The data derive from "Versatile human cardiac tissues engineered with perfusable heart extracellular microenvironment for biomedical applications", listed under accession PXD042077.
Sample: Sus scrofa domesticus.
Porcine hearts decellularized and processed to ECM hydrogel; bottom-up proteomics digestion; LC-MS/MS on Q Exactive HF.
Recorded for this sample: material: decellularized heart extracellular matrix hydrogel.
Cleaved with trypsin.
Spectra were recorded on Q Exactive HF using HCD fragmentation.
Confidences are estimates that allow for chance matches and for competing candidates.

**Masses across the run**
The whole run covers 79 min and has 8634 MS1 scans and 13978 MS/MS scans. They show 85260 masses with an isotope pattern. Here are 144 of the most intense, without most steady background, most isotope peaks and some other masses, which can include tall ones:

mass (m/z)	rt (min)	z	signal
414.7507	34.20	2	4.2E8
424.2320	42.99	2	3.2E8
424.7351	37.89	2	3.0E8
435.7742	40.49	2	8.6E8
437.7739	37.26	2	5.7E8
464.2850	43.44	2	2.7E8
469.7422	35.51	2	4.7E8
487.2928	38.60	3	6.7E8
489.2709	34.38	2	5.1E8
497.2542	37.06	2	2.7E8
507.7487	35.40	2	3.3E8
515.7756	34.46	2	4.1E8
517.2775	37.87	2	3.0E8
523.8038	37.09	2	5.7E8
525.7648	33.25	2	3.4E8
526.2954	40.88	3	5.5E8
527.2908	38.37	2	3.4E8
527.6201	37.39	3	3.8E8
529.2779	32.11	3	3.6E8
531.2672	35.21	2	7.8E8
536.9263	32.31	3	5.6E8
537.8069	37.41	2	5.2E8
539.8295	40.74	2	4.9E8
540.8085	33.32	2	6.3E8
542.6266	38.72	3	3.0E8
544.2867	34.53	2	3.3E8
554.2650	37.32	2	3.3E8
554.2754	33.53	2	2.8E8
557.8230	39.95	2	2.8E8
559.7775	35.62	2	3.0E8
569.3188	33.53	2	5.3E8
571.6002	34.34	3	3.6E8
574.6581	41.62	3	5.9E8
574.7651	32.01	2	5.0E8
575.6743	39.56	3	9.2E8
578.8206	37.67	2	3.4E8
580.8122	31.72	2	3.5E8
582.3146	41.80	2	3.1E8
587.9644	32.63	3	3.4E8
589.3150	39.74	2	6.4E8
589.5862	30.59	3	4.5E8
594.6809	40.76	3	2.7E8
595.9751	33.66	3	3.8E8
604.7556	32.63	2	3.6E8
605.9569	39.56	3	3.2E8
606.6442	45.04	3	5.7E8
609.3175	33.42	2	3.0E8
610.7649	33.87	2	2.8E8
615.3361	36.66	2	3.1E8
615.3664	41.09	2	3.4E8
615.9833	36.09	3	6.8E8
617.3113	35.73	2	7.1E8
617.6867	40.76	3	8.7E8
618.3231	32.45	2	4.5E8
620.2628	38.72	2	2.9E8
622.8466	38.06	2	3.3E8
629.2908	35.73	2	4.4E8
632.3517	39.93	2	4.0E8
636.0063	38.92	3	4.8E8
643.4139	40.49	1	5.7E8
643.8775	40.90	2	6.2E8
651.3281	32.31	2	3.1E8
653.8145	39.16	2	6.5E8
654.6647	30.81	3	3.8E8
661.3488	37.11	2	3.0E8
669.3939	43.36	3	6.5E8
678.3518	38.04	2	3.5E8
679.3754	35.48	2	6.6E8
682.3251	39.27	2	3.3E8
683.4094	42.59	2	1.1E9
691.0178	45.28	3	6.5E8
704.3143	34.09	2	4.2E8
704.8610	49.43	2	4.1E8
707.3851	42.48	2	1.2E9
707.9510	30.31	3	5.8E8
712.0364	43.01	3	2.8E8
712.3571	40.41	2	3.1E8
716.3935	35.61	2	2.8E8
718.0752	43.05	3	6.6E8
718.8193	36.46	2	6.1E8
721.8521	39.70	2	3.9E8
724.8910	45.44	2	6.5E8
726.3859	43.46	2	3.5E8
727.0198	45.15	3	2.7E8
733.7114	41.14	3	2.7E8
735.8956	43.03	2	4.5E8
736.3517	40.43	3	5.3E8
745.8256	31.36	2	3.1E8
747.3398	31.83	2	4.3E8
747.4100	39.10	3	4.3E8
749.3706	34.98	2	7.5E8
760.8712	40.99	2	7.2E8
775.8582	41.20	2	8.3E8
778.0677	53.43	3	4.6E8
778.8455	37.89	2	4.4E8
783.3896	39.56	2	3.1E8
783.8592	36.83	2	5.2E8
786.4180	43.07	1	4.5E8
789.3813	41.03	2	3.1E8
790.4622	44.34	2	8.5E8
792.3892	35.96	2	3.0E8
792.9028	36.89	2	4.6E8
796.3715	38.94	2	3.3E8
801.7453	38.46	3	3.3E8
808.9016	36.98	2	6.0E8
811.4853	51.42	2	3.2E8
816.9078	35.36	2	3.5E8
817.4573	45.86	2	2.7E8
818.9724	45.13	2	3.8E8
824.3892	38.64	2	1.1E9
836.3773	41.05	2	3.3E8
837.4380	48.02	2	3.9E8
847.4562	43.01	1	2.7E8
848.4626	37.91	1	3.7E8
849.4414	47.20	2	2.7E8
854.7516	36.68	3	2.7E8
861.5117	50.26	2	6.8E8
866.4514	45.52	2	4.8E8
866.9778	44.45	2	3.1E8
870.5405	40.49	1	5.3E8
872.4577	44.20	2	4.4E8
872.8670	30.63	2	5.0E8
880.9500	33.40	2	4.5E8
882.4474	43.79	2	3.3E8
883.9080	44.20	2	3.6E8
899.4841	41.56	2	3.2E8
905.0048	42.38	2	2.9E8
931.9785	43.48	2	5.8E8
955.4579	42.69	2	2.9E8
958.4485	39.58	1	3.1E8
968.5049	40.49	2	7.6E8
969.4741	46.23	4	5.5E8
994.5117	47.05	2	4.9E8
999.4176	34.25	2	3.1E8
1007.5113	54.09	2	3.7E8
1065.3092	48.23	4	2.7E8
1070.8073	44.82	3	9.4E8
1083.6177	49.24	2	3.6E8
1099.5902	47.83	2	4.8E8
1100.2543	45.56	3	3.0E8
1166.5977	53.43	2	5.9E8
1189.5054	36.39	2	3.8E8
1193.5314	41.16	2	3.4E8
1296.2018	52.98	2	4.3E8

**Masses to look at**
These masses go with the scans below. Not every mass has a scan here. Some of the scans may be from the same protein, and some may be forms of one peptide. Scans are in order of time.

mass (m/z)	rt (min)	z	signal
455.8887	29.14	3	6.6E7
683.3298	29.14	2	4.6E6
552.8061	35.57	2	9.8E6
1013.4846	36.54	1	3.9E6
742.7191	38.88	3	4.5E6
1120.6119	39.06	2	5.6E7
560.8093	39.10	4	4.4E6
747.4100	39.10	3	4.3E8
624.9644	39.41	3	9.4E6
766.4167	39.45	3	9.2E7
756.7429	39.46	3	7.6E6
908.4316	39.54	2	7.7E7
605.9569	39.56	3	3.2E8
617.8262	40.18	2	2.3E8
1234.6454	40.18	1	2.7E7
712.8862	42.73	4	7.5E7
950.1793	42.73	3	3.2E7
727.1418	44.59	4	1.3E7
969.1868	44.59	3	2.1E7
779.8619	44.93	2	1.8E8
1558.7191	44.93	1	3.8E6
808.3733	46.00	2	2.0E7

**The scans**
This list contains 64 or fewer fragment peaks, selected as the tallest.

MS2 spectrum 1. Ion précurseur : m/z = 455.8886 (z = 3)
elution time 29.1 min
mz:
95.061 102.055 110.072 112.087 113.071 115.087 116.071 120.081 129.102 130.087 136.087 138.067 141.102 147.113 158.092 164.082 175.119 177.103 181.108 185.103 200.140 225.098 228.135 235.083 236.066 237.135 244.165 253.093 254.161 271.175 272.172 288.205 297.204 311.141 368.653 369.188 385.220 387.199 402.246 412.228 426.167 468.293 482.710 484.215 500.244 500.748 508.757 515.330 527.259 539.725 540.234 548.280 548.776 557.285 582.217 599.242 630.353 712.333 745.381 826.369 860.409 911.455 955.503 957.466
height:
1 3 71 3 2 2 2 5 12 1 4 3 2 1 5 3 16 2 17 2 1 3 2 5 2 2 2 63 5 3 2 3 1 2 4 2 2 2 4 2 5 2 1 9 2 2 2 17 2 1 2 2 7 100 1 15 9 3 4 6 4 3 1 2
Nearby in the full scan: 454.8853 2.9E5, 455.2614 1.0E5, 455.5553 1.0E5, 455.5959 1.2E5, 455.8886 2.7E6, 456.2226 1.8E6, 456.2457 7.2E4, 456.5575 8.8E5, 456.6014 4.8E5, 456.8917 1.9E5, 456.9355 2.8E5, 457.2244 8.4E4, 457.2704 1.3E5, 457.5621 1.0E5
Potential peptides:
1. HDPRDDDLNLR (confidence 0.99)
Interpreted peaks:
y(1): 175.119
y(2): 288.205
y(3): 402.246
y(4): 515.330
y(5): 630.353
y(6): 745.381
y(7): 860.409
y(8)++: 508.757
y(9)++: 557.285
b(2): 253.093
b(5)++: 311.141
b(6)++: 368.653
b(7)++: 426.167
b(8)++: 482.710
b(9)++: 539.725
y(1)-NH3: 158.092
y(2)-NH3: 271.175
y(3)-NH3: 385.220
y(8)-NH3++: 500.244
y(9)-H2O++: 548.280
y(9)-NH3++: 548.776
b(2)-H2O: 235.083
a(2): 225.098
int LN-CO: 200.140
int LN: 228.135
int PR: 254.161
int DPR: 369.188
int DPRD: 484.215
int PRDDD: 599.242
Imm-H: 110.072
Imm-R-NH3: 112.087
y(8)-NH3++ isotope: 500.748

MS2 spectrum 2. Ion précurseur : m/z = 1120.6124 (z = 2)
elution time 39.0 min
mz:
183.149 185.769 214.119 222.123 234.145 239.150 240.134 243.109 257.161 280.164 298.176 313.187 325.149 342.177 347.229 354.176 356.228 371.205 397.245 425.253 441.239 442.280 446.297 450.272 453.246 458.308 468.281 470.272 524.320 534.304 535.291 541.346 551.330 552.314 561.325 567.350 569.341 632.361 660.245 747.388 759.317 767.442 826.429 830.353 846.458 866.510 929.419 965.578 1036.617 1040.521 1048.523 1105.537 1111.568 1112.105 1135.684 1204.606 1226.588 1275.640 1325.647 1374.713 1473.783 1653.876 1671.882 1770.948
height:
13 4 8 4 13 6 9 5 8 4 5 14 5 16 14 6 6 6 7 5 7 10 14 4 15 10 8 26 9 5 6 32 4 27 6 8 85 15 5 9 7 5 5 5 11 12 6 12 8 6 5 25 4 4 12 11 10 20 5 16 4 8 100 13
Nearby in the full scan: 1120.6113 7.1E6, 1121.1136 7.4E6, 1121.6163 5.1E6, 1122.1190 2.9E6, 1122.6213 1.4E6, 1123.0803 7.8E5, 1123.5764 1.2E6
Potential peptides:
1. KQNVVPTVVAVGSDVDADVLSK (confidence 0.99)
Interpreted peaks:
y(2): 234.145
y(3): 347.229
y(4): 446.297
y(5): 561.325
y(6): 632.361
y(7): 747.388
y(8): 846.458
y(10): 1048.523
y(11): 1105.537
y(12): 1204.606
y(13): 1275.640
y(14): 1374.713
y(15): 1473.783
y(17): 1671.882
y(18): 1770.948
b(2): 257.161
b(3): 371.205
b(4): 470.272
b(5): 569.341
b(7): 767.442
b(8): 866.510
b(9): 965.578
b(10): 1036.617
b(11): 1135.684
y(17)-H2O: 1653.876
b(2)-H2O: 239.150
b(2)-NH3: 240.134
b(3)-NH3: 354.176
b(4)-NH3: 453.246
b(5)-H2O: 551.330
b(5)-NH3: 552.314
a(4): 442.280
a(5): 541.346
parent-NH3++: 1112.105
int NV: 214.119
int QN: 243.109
int VPT-H2O: 280.164
int VPT: 298.176
int NVV: 313.187
int QNV: 342.177
int VVPT: 397.245
int PTVVA: 468.281
int PTVVAV: 567.350

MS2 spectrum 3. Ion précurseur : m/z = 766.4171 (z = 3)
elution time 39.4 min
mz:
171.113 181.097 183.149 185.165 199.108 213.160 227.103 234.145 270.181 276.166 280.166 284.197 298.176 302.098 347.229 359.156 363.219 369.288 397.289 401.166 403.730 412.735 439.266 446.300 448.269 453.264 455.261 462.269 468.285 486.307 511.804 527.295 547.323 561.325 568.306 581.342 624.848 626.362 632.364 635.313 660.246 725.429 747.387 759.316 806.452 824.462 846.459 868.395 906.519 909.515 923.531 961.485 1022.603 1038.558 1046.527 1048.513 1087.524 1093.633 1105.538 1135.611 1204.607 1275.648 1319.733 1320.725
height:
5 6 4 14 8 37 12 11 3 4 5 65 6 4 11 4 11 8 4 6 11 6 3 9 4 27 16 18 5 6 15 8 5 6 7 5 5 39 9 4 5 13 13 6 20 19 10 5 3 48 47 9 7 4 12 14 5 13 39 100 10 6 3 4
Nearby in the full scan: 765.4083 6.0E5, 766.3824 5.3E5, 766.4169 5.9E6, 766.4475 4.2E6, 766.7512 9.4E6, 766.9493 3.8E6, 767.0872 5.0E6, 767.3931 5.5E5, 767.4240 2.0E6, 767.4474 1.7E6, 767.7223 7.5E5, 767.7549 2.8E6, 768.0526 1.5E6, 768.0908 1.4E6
Relative to scan 2, this peptide measures about 57.02 Da heavier. Recurring here: scan 2's y(5), y(6), y(7), y(8), y(10), y(11), y(12) and y(13). Moved by the same mass: that scan's b(4) to 527.295, b(5) to 626.362, b(7) to 824.462, b(8) to 923.531, b(9) to 1022.603.
Potential peptides:
1. [Carbamidomethyl]-KQNVVPTVVAVGSDVDADVLSK (confidence 0.70)
Interpreted peaks:
y(2): 234.145
y(3): 347.229
y(4): 446.300
y(5): 561.325
y(6): 632.364
y(7): 747.387
y(8): 846.459
y(9): 961.485
y(10): 1048.513
y(11): 1105.538
y(12): 1204.607
y(13): 1275.648
b(4): 527.295
b(5): 626.362
b(7): 824.462
b(7)++: 412.735
b(8): 923.531
b(8)++: 462.269
b(9): 1022.603
b(9)++: 511.804
b(10): 1093.633
b(10)++: 547.323
y(11)-H2O: 1087.524
b(7)-H2O: 806.452
b(7)-H2O++: 403.730
b(8)-H2O++: 453.264
b(13)-NH3: 1319.733
int VA: 171.113
int PT-H2O: 181.097
int VL-CO: 185.165
int PT: 199.108
int VL: 213.160
int VVA: 270.181
int VPT-H2O: 280.166
int VPT: 298.176
int DAD: 302.098
int VGSD: 359.156
int DVDA: 401.166
int PTVVA: 468.285

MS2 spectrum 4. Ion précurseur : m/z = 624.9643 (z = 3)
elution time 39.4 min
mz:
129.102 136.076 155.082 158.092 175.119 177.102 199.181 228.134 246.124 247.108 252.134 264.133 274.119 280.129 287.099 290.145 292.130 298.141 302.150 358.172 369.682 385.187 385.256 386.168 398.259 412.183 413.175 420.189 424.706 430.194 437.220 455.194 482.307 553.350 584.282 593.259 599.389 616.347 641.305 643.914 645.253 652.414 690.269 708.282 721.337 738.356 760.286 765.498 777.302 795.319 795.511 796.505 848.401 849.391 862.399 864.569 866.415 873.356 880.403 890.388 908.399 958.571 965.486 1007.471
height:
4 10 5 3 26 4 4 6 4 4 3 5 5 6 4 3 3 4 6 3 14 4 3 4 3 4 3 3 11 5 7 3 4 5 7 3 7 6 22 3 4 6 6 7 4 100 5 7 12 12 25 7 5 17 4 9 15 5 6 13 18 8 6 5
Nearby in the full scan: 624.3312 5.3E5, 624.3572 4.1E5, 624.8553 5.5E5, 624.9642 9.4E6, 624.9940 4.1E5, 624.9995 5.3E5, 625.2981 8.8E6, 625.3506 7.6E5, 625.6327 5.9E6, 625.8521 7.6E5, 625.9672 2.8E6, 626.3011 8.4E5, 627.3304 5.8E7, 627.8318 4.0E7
Potential peptides:
1. [Carbamidomethyl]-EKDYDSLVQPGFFDR (confidence 0.70)
Interpreted peaks:
y(1): 175.119
y(2): 290.145
y(3): 437.220
y(4): 584.282
y(5): 641.305
y(6): 738.356
y(6)++: 369.682
y(7): 866.415
y(8): 965.486
b(3): 430.194
b(4): 593.259
b(5): 708.282
b(6): 795.319
b(7): 908.399
b(8): 1007.471
y(1)-NH3: 158.092
y(3)-NH3: 420.189
y(6)-NH3: 721.337
y(7)-H2O: 848.401
y(7)-NH3: 849.391
y(7)-H2O++: 424.706
b(2)-NH3: 298.141
b(3)-H2O: 412.183
b(5)-H2O: 690.269
b(6)-H2O: 777.302
b(7)-H2O: 890.388
a(7): 880.403
int PG: 155.082
int VQ: 228.134
int PGF: 302.150
Imm-Y: 136.076

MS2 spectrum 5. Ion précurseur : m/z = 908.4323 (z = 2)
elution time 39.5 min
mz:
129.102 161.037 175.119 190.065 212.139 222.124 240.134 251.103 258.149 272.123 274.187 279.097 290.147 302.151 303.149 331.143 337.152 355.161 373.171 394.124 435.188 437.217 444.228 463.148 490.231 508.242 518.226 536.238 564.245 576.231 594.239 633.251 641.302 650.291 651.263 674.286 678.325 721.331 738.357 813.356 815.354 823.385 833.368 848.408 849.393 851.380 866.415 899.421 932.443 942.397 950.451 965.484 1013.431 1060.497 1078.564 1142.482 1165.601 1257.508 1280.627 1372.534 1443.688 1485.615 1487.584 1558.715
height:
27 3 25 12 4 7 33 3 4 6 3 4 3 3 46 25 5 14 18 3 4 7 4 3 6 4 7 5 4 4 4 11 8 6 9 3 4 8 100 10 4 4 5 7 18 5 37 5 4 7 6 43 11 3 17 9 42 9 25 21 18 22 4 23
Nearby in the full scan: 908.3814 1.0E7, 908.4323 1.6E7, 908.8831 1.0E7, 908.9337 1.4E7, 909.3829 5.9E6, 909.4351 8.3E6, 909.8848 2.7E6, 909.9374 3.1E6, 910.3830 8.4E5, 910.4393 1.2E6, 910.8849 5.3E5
Potential peptides:
1. EKDYDSLVQPGFFDR (confidence 0.99)
Interpreted peaks:
y(1): 175.119
y(2): 290.147
y(3): 437.217
y(5): 641.302
y(6): 738.357
y(7): 866.415
y(8): 965.484
y(9): 1078.564
y(10): 1165.601
y(11): 1280.627
y(12): 1443.688
y(13): 1558.715
b(2): 258.149
b(3): 373.171
b(4): 536.238
b(5): 651.263
b(7): 851.380
b(8): 950.451
y(6)-NH3: 721.331
y(7)-H2O: 848.408
y(7)-NH3: 849.393
b(2)-H2O: 240.134
b(3)-H2O: 355.161
b(4)-H2O: 518.226
b(5)-H2O: 633.251
b(7)-H2O: 833.368
b(8)-H2O: 932.443
b(9)-H2O: 1060.497
a(4): 508.242
a(7): 823.385
parent-H2O++: 899.421
int DY-CO: 251.103
int DY: 279.097
int PGF: 302.151
int DYD: 394.124
int PGFFD: 564.245

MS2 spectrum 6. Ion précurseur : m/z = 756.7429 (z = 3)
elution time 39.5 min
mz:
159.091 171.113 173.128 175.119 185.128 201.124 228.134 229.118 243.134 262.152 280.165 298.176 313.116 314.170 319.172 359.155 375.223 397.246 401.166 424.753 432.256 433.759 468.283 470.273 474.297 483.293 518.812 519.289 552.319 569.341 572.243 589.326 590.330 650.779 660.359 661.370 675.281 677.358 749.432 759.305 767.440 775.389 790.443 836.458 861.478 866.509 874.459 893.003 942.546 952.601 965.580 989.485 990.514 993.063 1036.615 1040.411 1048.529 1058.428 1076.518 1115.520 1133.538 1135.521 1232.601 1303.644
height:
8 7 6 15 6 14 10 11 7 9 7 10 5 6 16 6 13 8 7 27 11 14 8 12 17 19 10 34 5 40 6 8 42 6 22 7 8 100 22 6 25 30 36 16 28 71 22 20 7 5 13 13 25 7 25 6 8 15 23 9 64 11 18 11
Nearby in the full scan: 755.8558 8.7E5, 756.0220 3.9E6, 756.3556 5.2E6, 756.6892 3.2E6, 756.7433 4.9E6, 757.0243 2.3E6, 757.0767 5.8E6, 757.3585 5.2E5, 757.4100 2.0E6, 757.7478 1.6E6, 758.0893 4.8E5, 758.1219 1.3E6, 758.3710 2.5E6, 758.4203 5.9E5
Compared with scan 2, this peptide measures about 28.00 Da heavier. Shared peaks include scan 2's b(4), b(5), b(7), b(8), b(9) and b(10). Shifted by that mass: that scan's y(3) to 375.223, y(4) to 474.297, y(5) to 589.326, y(6) to 660.359, y(7) to 775.389.
Potential peptides:
1. KQNVVPTVVAVGSDVDADVLS[Formyl]K (confidence 0.90)
Interpreted peaks:
y(3): 375.223
y(4): 474.297
y(5): 589.326
y(6): 660.359
y(7): 775.389
y(8): 874.459
y(9): 989.485
y(10): 1076.518
y(11): 1133.538
y(12): 1232.601
y(13): 1303.644
b(4): 470.273
b(5): 569.341
b(7): 767.440
b(8): 866.509
b(8)++: 433.759
b(9): 965.580
b(9)++: 483.293
b(10): 1036.615
b(10)++: 518.812
y(11)-H2O: 1115.520
b(5)-NH3: 552.319
b(7)-H2O: 749.432
b(8)-H2O++: 424.753
int VA: 171.113
int TV-CO: 173.128
int TV: 201.124
int AVG: 228.134
int LS[Formyl]: 229.118
int VPT-H2O: 280.165
int VPT: 298.176
int VGSD: 359.155
int VVPT: 397.246
int DVDA: 401.166
int PTVVA: 468.283

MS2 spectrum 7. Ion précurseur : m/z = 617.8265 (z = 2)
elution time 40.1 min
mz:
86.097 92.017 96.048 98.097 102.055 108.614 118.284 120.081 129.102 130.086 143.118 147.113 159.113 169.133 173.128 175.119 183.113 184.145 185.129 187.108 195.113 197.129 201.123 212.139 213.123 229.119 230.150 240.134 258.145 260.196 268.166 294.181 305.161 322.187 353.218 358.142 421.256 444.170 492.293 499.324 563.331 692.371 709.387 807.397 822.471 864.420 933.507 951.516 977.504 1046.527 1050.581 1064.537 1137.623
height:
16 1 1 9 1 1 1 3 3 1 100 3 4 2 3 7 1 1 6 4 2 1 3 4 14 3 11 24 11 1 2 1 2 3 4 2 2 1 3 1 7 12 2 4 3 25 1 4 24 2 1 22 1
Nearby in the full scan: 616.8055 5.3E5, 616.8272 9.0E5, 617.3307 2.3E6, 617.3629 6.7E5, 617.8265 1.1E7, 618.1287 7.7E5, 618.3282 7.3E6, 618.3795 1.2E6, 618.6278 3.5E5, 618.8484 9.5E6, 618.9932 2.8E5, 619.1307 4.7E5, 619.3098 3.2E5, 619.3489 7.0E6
Potential peptides:
1. [Carbamidomethyl]-ISLGDEAAVFR (confidence 0.85)
Interpreted peaks:
y(1): 175.119
y(2): 322.187
y(3): 421.256
y(4): 492.293
y(5): 563.331
y(6): 692.371
y(7): 807.397
y(8): 864.420
y(9): 977.504
y(10): 1064.537
b(2): 258.145
y(2)-NH3: 305.161
y(10)-H2O: 1046.527
b(2)-H2O: 240.134
b(3)-H2O: 353.218
a(1): 143.118
a(2): 230.150
int SL-CO: 173.128
int SL-H2O: 183.113
int SL: 201.123
Imm-L/I: 86.097
Imm-E: 102.055
Imm-F: 120.081

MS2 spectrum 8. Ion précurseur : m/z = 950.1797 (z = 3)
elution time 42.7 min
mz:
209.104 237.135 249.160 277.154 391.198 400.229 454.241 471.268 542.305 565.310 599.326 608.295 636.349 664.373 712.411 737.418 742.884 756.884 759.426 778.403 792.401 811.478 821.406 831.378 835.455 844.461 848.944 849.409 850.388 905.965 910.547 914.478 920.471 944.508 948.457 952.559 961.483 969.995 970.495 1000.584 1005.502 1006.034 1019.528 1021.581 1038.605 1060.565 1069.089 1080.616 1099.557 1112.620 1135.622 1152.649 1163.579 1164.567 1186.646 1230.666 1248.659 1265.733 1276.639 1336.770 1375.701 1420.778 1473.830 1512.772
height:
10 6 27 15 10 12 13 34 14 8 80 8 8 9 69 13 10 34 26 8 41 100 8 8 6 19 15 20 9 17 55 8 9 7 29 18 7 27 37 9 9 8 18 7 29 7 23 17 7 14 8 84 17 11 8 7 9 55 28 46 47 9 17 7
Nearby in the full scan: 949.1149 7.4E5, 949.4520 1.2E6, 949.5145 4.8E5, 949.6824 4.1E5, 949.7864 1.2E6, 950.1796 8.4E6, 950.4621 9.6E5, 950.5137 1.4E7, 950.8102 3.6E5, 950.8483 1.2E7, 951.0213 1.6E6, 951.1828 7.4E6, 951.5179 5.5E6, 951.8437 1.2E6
Potential peptides:
1. YLNSFSHVGTGIVHAINQVVLGAPAGAR (confidence 0.99)
Interpreted peaks:
y(5): 471.268
y(6): 542.305
y(7): 599.326
y(8): 712.411
y(9): 811.478
y(10): 910.547
y(11): 1038.605
y(12): 1152.649
y(13): 1265.733
y(14): 1336.770
y(15): 1473.830
y(15)++: 737.418
y(23)++: 1112.620
b(2): 277.154
b(3): 391.198
b(8): 948.457
b(12): 1276.639
b(13): 1375.701
b(14): 1512.772
b(14)++: 756.884
b(15)++: 792.401
b(16)++: 848.944
b(17)++: 905.965
b(18)++: 969.995
b(19)++: 1019.528
y(5)-NH3: 454.241
y(11)-NH3: 1021.581
y(12)-NH3: 1135.622
b(7)-H2O: 831.378
b(18)-NH3++: 961.483
a(2): 249.160
parent-NH3+++: 944.508
int HA: 209.104
int HV: 237.135
b(18)++ isotope: 970.495

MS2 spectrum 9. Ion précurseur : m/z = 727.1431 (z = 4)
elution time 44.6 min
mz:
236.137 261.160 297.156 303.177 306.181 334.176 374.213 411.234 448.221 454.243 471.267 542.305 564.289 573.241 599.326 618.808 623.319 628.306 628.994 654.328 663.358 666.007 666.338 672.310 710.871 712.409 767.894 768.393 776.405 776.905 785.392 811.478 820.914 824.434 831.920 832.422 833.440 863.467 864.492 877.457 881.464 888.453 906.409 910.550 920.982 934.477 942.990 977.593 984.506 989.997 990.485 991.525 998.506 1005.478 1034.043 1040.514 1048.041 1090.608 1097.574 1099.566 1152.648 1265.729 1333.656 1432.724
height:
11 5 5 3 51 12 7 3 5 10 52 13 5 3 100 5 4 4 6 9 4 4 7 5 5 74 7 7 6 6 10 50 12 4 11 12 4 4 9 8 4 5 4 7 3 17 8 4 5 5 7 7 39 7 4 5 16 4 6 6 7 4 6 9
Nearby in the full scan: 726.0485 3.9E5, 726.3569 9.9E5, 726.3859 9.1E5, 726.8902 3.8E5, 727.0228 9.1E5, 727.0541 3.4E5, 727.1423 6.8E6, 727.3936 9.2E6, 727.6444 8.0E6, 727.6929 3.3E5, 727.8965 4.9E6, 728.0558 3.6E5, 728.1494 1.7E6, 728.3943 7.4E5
Relative to scan 8, the neutral mass is about 57.03 Da heavier. Shared peaks include scan 8's y(5), y(6), y(7), y(8), y(9), y(10), y(12) and y(13). Shifted by that mass: scan 8's b(2) to 334.176, b(3) to 448.221, b(8) to 1005.478, b(12) to 1333.656, b(13) to 1432.724.
Potential peptides:
1. [Carbamidomethyl]-YLNSFSHVGTGIVHAINQVVLGAPAGAR (confidence 0.55)
Interpreted peaks:
y(3): 303.177
y(4): 374.213
y(5): 471.267
y(5)++: 236.137
y(6): 542.305
y(7): 599.326
y(8): 712.409
y(9): 811.478
y(10): 910.550
y(12): 1152.648
y(13): 1265.729
b(2): 334.176
b(3): 448.221
b(7): 906.409
b(8): 1005.478
b(12): 1333.656
b(13): 1432.724
b(14)++: 785.392
b(15)++: 820.914
b(16)++: 877.457
b(17)++: 934.477
b(17)+++: 623.319
b(18)++: 998.506
b(18)+++: 666.007
b(19)++: 1048.041
b(20)++: 1097.574
y(5)-NH3: 454.243
b(18)-NH3++: 989.997
a(2): 306.181
int GAPA: 297.156
b(18)+++ isotope: 666.338

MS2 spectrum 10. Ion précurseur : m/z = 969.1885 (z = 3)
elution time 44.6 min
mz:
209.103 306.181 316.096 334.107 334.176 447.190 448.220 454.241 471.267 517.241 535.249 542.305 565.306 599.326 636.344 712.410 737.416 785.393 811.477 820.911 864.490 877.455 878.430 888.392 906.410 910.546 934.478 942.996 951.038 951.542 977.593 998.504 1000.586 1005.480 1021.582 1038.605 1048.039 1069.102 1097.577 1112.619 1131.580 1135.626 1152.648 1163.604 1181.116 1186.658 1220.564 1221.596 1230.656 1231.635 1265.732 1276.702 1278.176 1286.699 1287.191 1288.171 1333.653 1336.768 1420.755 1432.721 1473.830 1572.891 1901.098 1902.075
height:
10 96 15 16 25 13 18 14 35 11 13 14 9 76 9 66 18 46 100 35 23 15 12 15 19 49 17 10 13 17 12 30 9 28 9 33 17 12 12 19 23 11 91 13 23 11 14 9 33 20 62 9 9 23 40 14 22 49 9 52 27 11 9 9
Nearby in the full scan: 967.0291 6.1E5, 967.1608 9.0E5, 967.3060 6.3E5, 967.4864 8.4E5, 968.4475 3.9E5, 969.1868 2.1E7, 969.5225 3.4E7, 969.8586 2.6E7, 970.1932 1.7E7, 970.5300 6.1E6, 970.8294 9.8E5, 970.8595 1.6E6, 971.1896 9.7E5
Relative to scan 8, this peptide measures about 57.03 Da heavier. Shared peaks include scan 8's y(10), y(11), y(12), y(13), y(14), y(15), y(15)++ and y(23)++. Shifted by that mass: scan 8's b(2) to 334.176, b(3) to 448.220, b(8) to 1005.480, b(12) to 1333.653, b(13) to 1432.721.
Potential peptides:
1. [Carbamidomethyl]-YLNSFSHVGTGIVHAINQVVLGAPAGAR (confidence 0.55)
Interpreted peaks:
y(5): 471.267
y(6): 542.305
y(7): 599.326
y(8): 712.410
y(9): 811.477
y(10): 910.546
y(11): 1038.605
y(12): 1152.648
y(13): 1265.732
y(14): 1336.768
y(15): 1473.830
y(15)++: 737.416
y(16): 1572.891
y(20)++: 951.038
y(22)++: 1069.102
y(23)++: 1112.619
y(26)++: 1286.699
b(2): 334.176
b(3): 448.220
b(4): 535.249
b(7): 906.410
b(8): 1005.480
b(11): 1220.564
b(12): 1333.653
b(13): 1432.721
b(14)++: 785.393
b(15)++: 820.911
b(16)++: 877.455
b(17)++: 934.478
b(18)++: 998.504
b(19)++: 1048.039
b(20)++: 1097.577
y(5)-NH3: 454.241
y(11)-NH3: 1021.582
y(12)-NH3: 1135.626
y(26)-NH3++: 1278.176
b(4)-H2O: 517.241
b(7)-H2O: 888.392
a(2): 306.181
int HA: 209.103
y(20)++ isotope: 951.542
y(26)++ isotope: 1287.191

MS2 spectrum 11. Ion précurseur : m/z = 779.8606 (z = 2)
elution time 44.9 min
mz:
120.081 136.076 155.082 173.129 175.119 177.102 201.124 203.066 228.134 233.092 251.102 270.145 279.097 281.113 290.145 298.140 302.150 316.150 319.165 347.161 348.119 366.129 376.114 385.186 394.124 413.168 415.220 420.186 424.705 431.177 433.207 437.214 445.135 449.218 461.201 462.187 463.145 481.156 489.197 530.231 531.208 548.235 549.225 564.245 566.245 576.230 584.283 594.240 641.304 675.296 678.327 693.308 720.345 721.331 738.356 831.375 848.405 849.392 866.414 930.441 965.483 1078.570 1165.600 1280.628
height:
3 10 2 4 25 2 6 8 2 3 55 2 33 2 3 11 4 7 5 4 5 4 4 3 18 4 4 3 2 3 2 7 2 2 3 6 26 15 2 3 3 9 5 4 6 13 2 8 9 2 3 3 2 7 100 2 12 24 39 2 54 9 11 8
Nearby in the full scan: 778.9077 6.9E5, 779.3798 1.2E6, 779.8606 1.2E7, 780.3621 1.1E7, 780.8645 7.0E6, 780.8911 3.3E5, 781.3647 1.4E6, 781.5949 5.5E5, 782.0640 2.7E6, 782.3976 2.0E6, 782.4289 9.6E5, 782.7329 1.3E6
Relative to scan 5, this peptide measures about 257.14 Da lighter. Recurring here: that scan's y(3), y(5), y(6), y(7), y(8), y(9), y(10) and y(11). Shifted by that mass: scan 5's b(4) to 279.097 (b(2) here), b(5) to 394.124 (b(3) here), b(7) to 594.240 (b(5) here), b(8) to 693.308 (b(6) here).
Potential peptides:
1. DYDSLVQPGFFDR (confidence 0.99)
Interpreted peaks:
y(1): 175.119
y(2): 290.145
y(3): 437.214
y(4): 584.283
y(5): 641.304
y(6): 738.356
y(7): 866.414
y(8): 965.483
y(9): 1078.570
y(10): 1165.600
y(11): 1280.628
b(2): 279.097
b(3): 394.124
b(4): 481.156
b(5): 594.240
b(6): 693.308
y(3)-NH3: 420.186
y(6)-H2O: 720.345
y(6)-NH3: 721.331
y(7)-H2O: 848.405
y(7)-NH3: 849.392
y(7)-H2O++: 424.705
b(3)-H2O: 376.114
b(4)-H2O: 463.145
b(5)-H2O: 576.230
b(6)-H2O: 675.296
a(2): 251.102
a(3): 366.129
a(5): 566.245
int PG: 155.082
int SL-CO: 173.129
int SL: 201.124
int DS: 203.066
int VQ: 228.134
int DSL-H2O: 298.140
int PGF: 302.150
int DSL: 316.150
int DSLV: 415.220
int PGFF: 449.218
int PGFFD: 564.245
Imm-F: 120.081
Imm-Y: 136.076

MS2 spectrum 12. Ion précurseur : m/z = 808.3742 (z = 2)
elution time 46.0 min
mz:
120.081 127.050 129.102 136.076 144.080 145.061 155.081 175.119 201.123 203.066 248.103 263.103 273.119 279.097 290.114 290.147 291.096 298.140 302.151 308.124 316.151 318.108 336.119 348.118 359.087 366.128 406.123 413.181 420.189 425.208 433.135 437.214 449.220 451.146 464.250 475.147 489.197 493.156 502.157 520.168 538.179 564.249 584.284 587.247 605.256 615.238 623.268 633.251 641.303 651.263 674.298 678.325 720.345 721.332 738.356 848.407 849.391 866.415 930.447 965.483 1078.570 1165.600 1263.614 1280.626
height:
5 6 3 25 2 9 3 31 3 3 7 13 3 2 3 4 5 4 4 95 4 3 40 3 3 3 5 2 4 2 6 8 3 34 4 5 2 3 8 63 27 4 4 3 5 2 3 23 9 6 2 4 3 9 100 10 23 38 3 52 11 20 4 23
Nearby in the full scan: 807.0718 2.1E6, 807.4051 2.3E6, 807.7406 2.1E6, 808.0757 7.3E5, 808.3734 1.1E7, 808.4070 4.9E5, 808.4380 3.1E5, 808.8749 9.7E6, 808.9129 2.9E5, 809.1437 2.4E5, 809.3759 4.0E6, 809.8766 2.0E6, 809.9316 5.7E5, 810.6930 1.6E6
Compared with scan 11, the neutral mass is about 57.03 Da heavier. The peaks in common include that scan's y(4), y(5), y(6), y(7), y(8), y(9), y(10) and y(11). Shifted by that mass: scan 11's b(2) to 336.119, b(3) to 451.146, b(4) to 538.179, b(5) to 651.263.
Potential peptides:
1. [Carbamidomethyl]-DYDSLVQPGFFDR (confidence 0.70)
Interpreted peaks:
y(1): 175.119
y(2): 290.147
y(3): 437.214
y(4): 584.284
y(5): 641.303
y(6): 738.356
y(7): 866.415
y(8): 965.483
y(9): 1078.570
y(10): 1165.600
y(11): 1280.626
b(2): 336.119
b(3): 451.146
b(4): 538.179
b(5): 651.263
y(2)-NH3: 273.119
y(3)-NH3: 420.189
y(6)-H2O: 720.345
y(6)-NH3: 721.332
y(7)-H2O: 848.407
y(7)-NH3: 849.391
b(2)-H2O: 318.108
b(3)-H2O: 433.135
b(4)-H2O: 520.168
b(5)-H2O: 633.251
a(1): 145.061
a(2): 308.124
a(5): 623.268
int PG: 155.081
int SL: 201.123
int DS: 203.066
int FD: 263.103
int YD: 279.097
int DSL-H2O: 298.140
int PGF: 302.151
int DSL: 316.151
int YDS-H2O: 348.118
int YDS: 366.128
int PGFF: 449.220
int PGFFD: 564.249
Imm-F: 120.081
Imm-Y: 136.076

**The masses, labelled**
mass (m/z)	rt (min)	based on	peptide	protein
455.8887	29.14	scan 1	HDPRDDDLNLR	Collagen alpha-2(VI) chain (A0A480W6C8)
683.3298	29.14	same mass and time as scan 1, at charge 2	HDPRDDDLNLR	Collagen alpha-2(VI) chain (A0A480W6C8)
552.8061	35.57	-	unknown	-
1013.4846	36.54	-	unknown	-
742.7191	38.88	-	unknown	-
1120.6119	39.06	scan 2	KQNVVPTVVAVGSDVDADVLSK	Collagen alpha-2(VI) chain (A0A480W6C8)
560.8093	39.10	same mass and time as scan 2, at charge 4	KQNVVPTVVAVGSDVDADVLSK	Collagen alpha-2(VI) chain (A0A480W6C8)
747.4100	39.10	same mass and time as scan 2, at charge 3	KQNVVPTVVAVGSDVDADVLSK	Collagen alpha-2(VI) chain (A0A480W6C8)
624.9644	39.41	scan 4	[Carbamidomethyl]-EKDYDSLVQPGFFDR (uncertain)	Collagen alpha-2(VI) chain (A0A480W6C8), if the peptide is right
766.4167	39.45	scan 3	[Carbamidomethyl]-KQNVVPTVVAVGSDVDADVLSK (uncertain)	Collagen alpha-2(VI) chain (A0A480W6C8), if the peptide is right
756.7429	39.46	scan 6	KQNVVPTVVAVGSDVDADVLS[Formyl]K	Collagen alpha-2(VI) chain (A0A480W6C8)
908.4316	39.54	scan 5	EKDYDSLVQPGFFDR	Collagen alpha-2(VI) chain (A0A480W6C8)
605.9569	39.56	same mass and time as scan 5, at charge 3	EKDYDSLVQPGFFDR	Collagen alpha-2(VI) chain (A0A480W6C8)
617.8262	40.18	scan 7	[Carbamidomethyl]-ISLGDEAAVFR	Collagen alpha-2(VI) chain (A0A480W6C8)
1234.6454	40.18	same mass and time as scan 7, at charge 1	[Carbamidomethyl]-ISLGDEAAVFR	Collagen alpha-2(VI) chain (A0A480W6C8)
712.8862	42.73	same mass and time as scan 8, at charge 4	YLNSFSHVGTGIVHAINQVVLGAPAGAR	Collagen alpha-2(VI) chain (A0A480W6C8)
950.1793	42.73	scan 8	YLNSFSHVGTGIVHAINQVVLGAPAGAR	Collagen alpha-2(VI) chain (A0A480W6C8)
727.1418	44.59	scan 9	[Carbamidomethyl]-YLNSFSHVGTGIVHAINQVVLGAPAGAR (uncertain)	Collagen alpha-2(VI) chain (A0A480W6C8), if the peptide is right
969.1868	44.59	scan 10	[Carbamidomethyl]-YLNSFSHVGTGIVHAINQVVLGAPAGAR (uncertain)	Collagen alpha-2(VI) chain (A0A480W6C8), if the peptide is right
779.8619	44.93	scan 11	DYDSLVQPGFFDR	Collagen alpha-2(VI) chain (A0A480W6C8)
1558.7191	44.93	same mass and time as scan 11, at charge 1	DYDSLVQPGFFDR	Collagen alpha-2(VI) chain (A0A480W6C8)
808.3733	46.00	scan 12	[Carbamidomethyl]-DYDSLVQPGFFDR (uncertain)	Collagen alpha-2(VI) chain (A0A480W6C8), if the peptide is right

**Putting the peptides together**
- Scans 1, 2, 5, 6, 7, 8 and 11: 6 peptides of Collagen alpha-2(VI) chain (A0A480W6C8). These scans cover residues 743-753, 918-945 and 974-1021 of its 1027 residues. Scans 3, 4, 9, 10 and 12 may belong here too.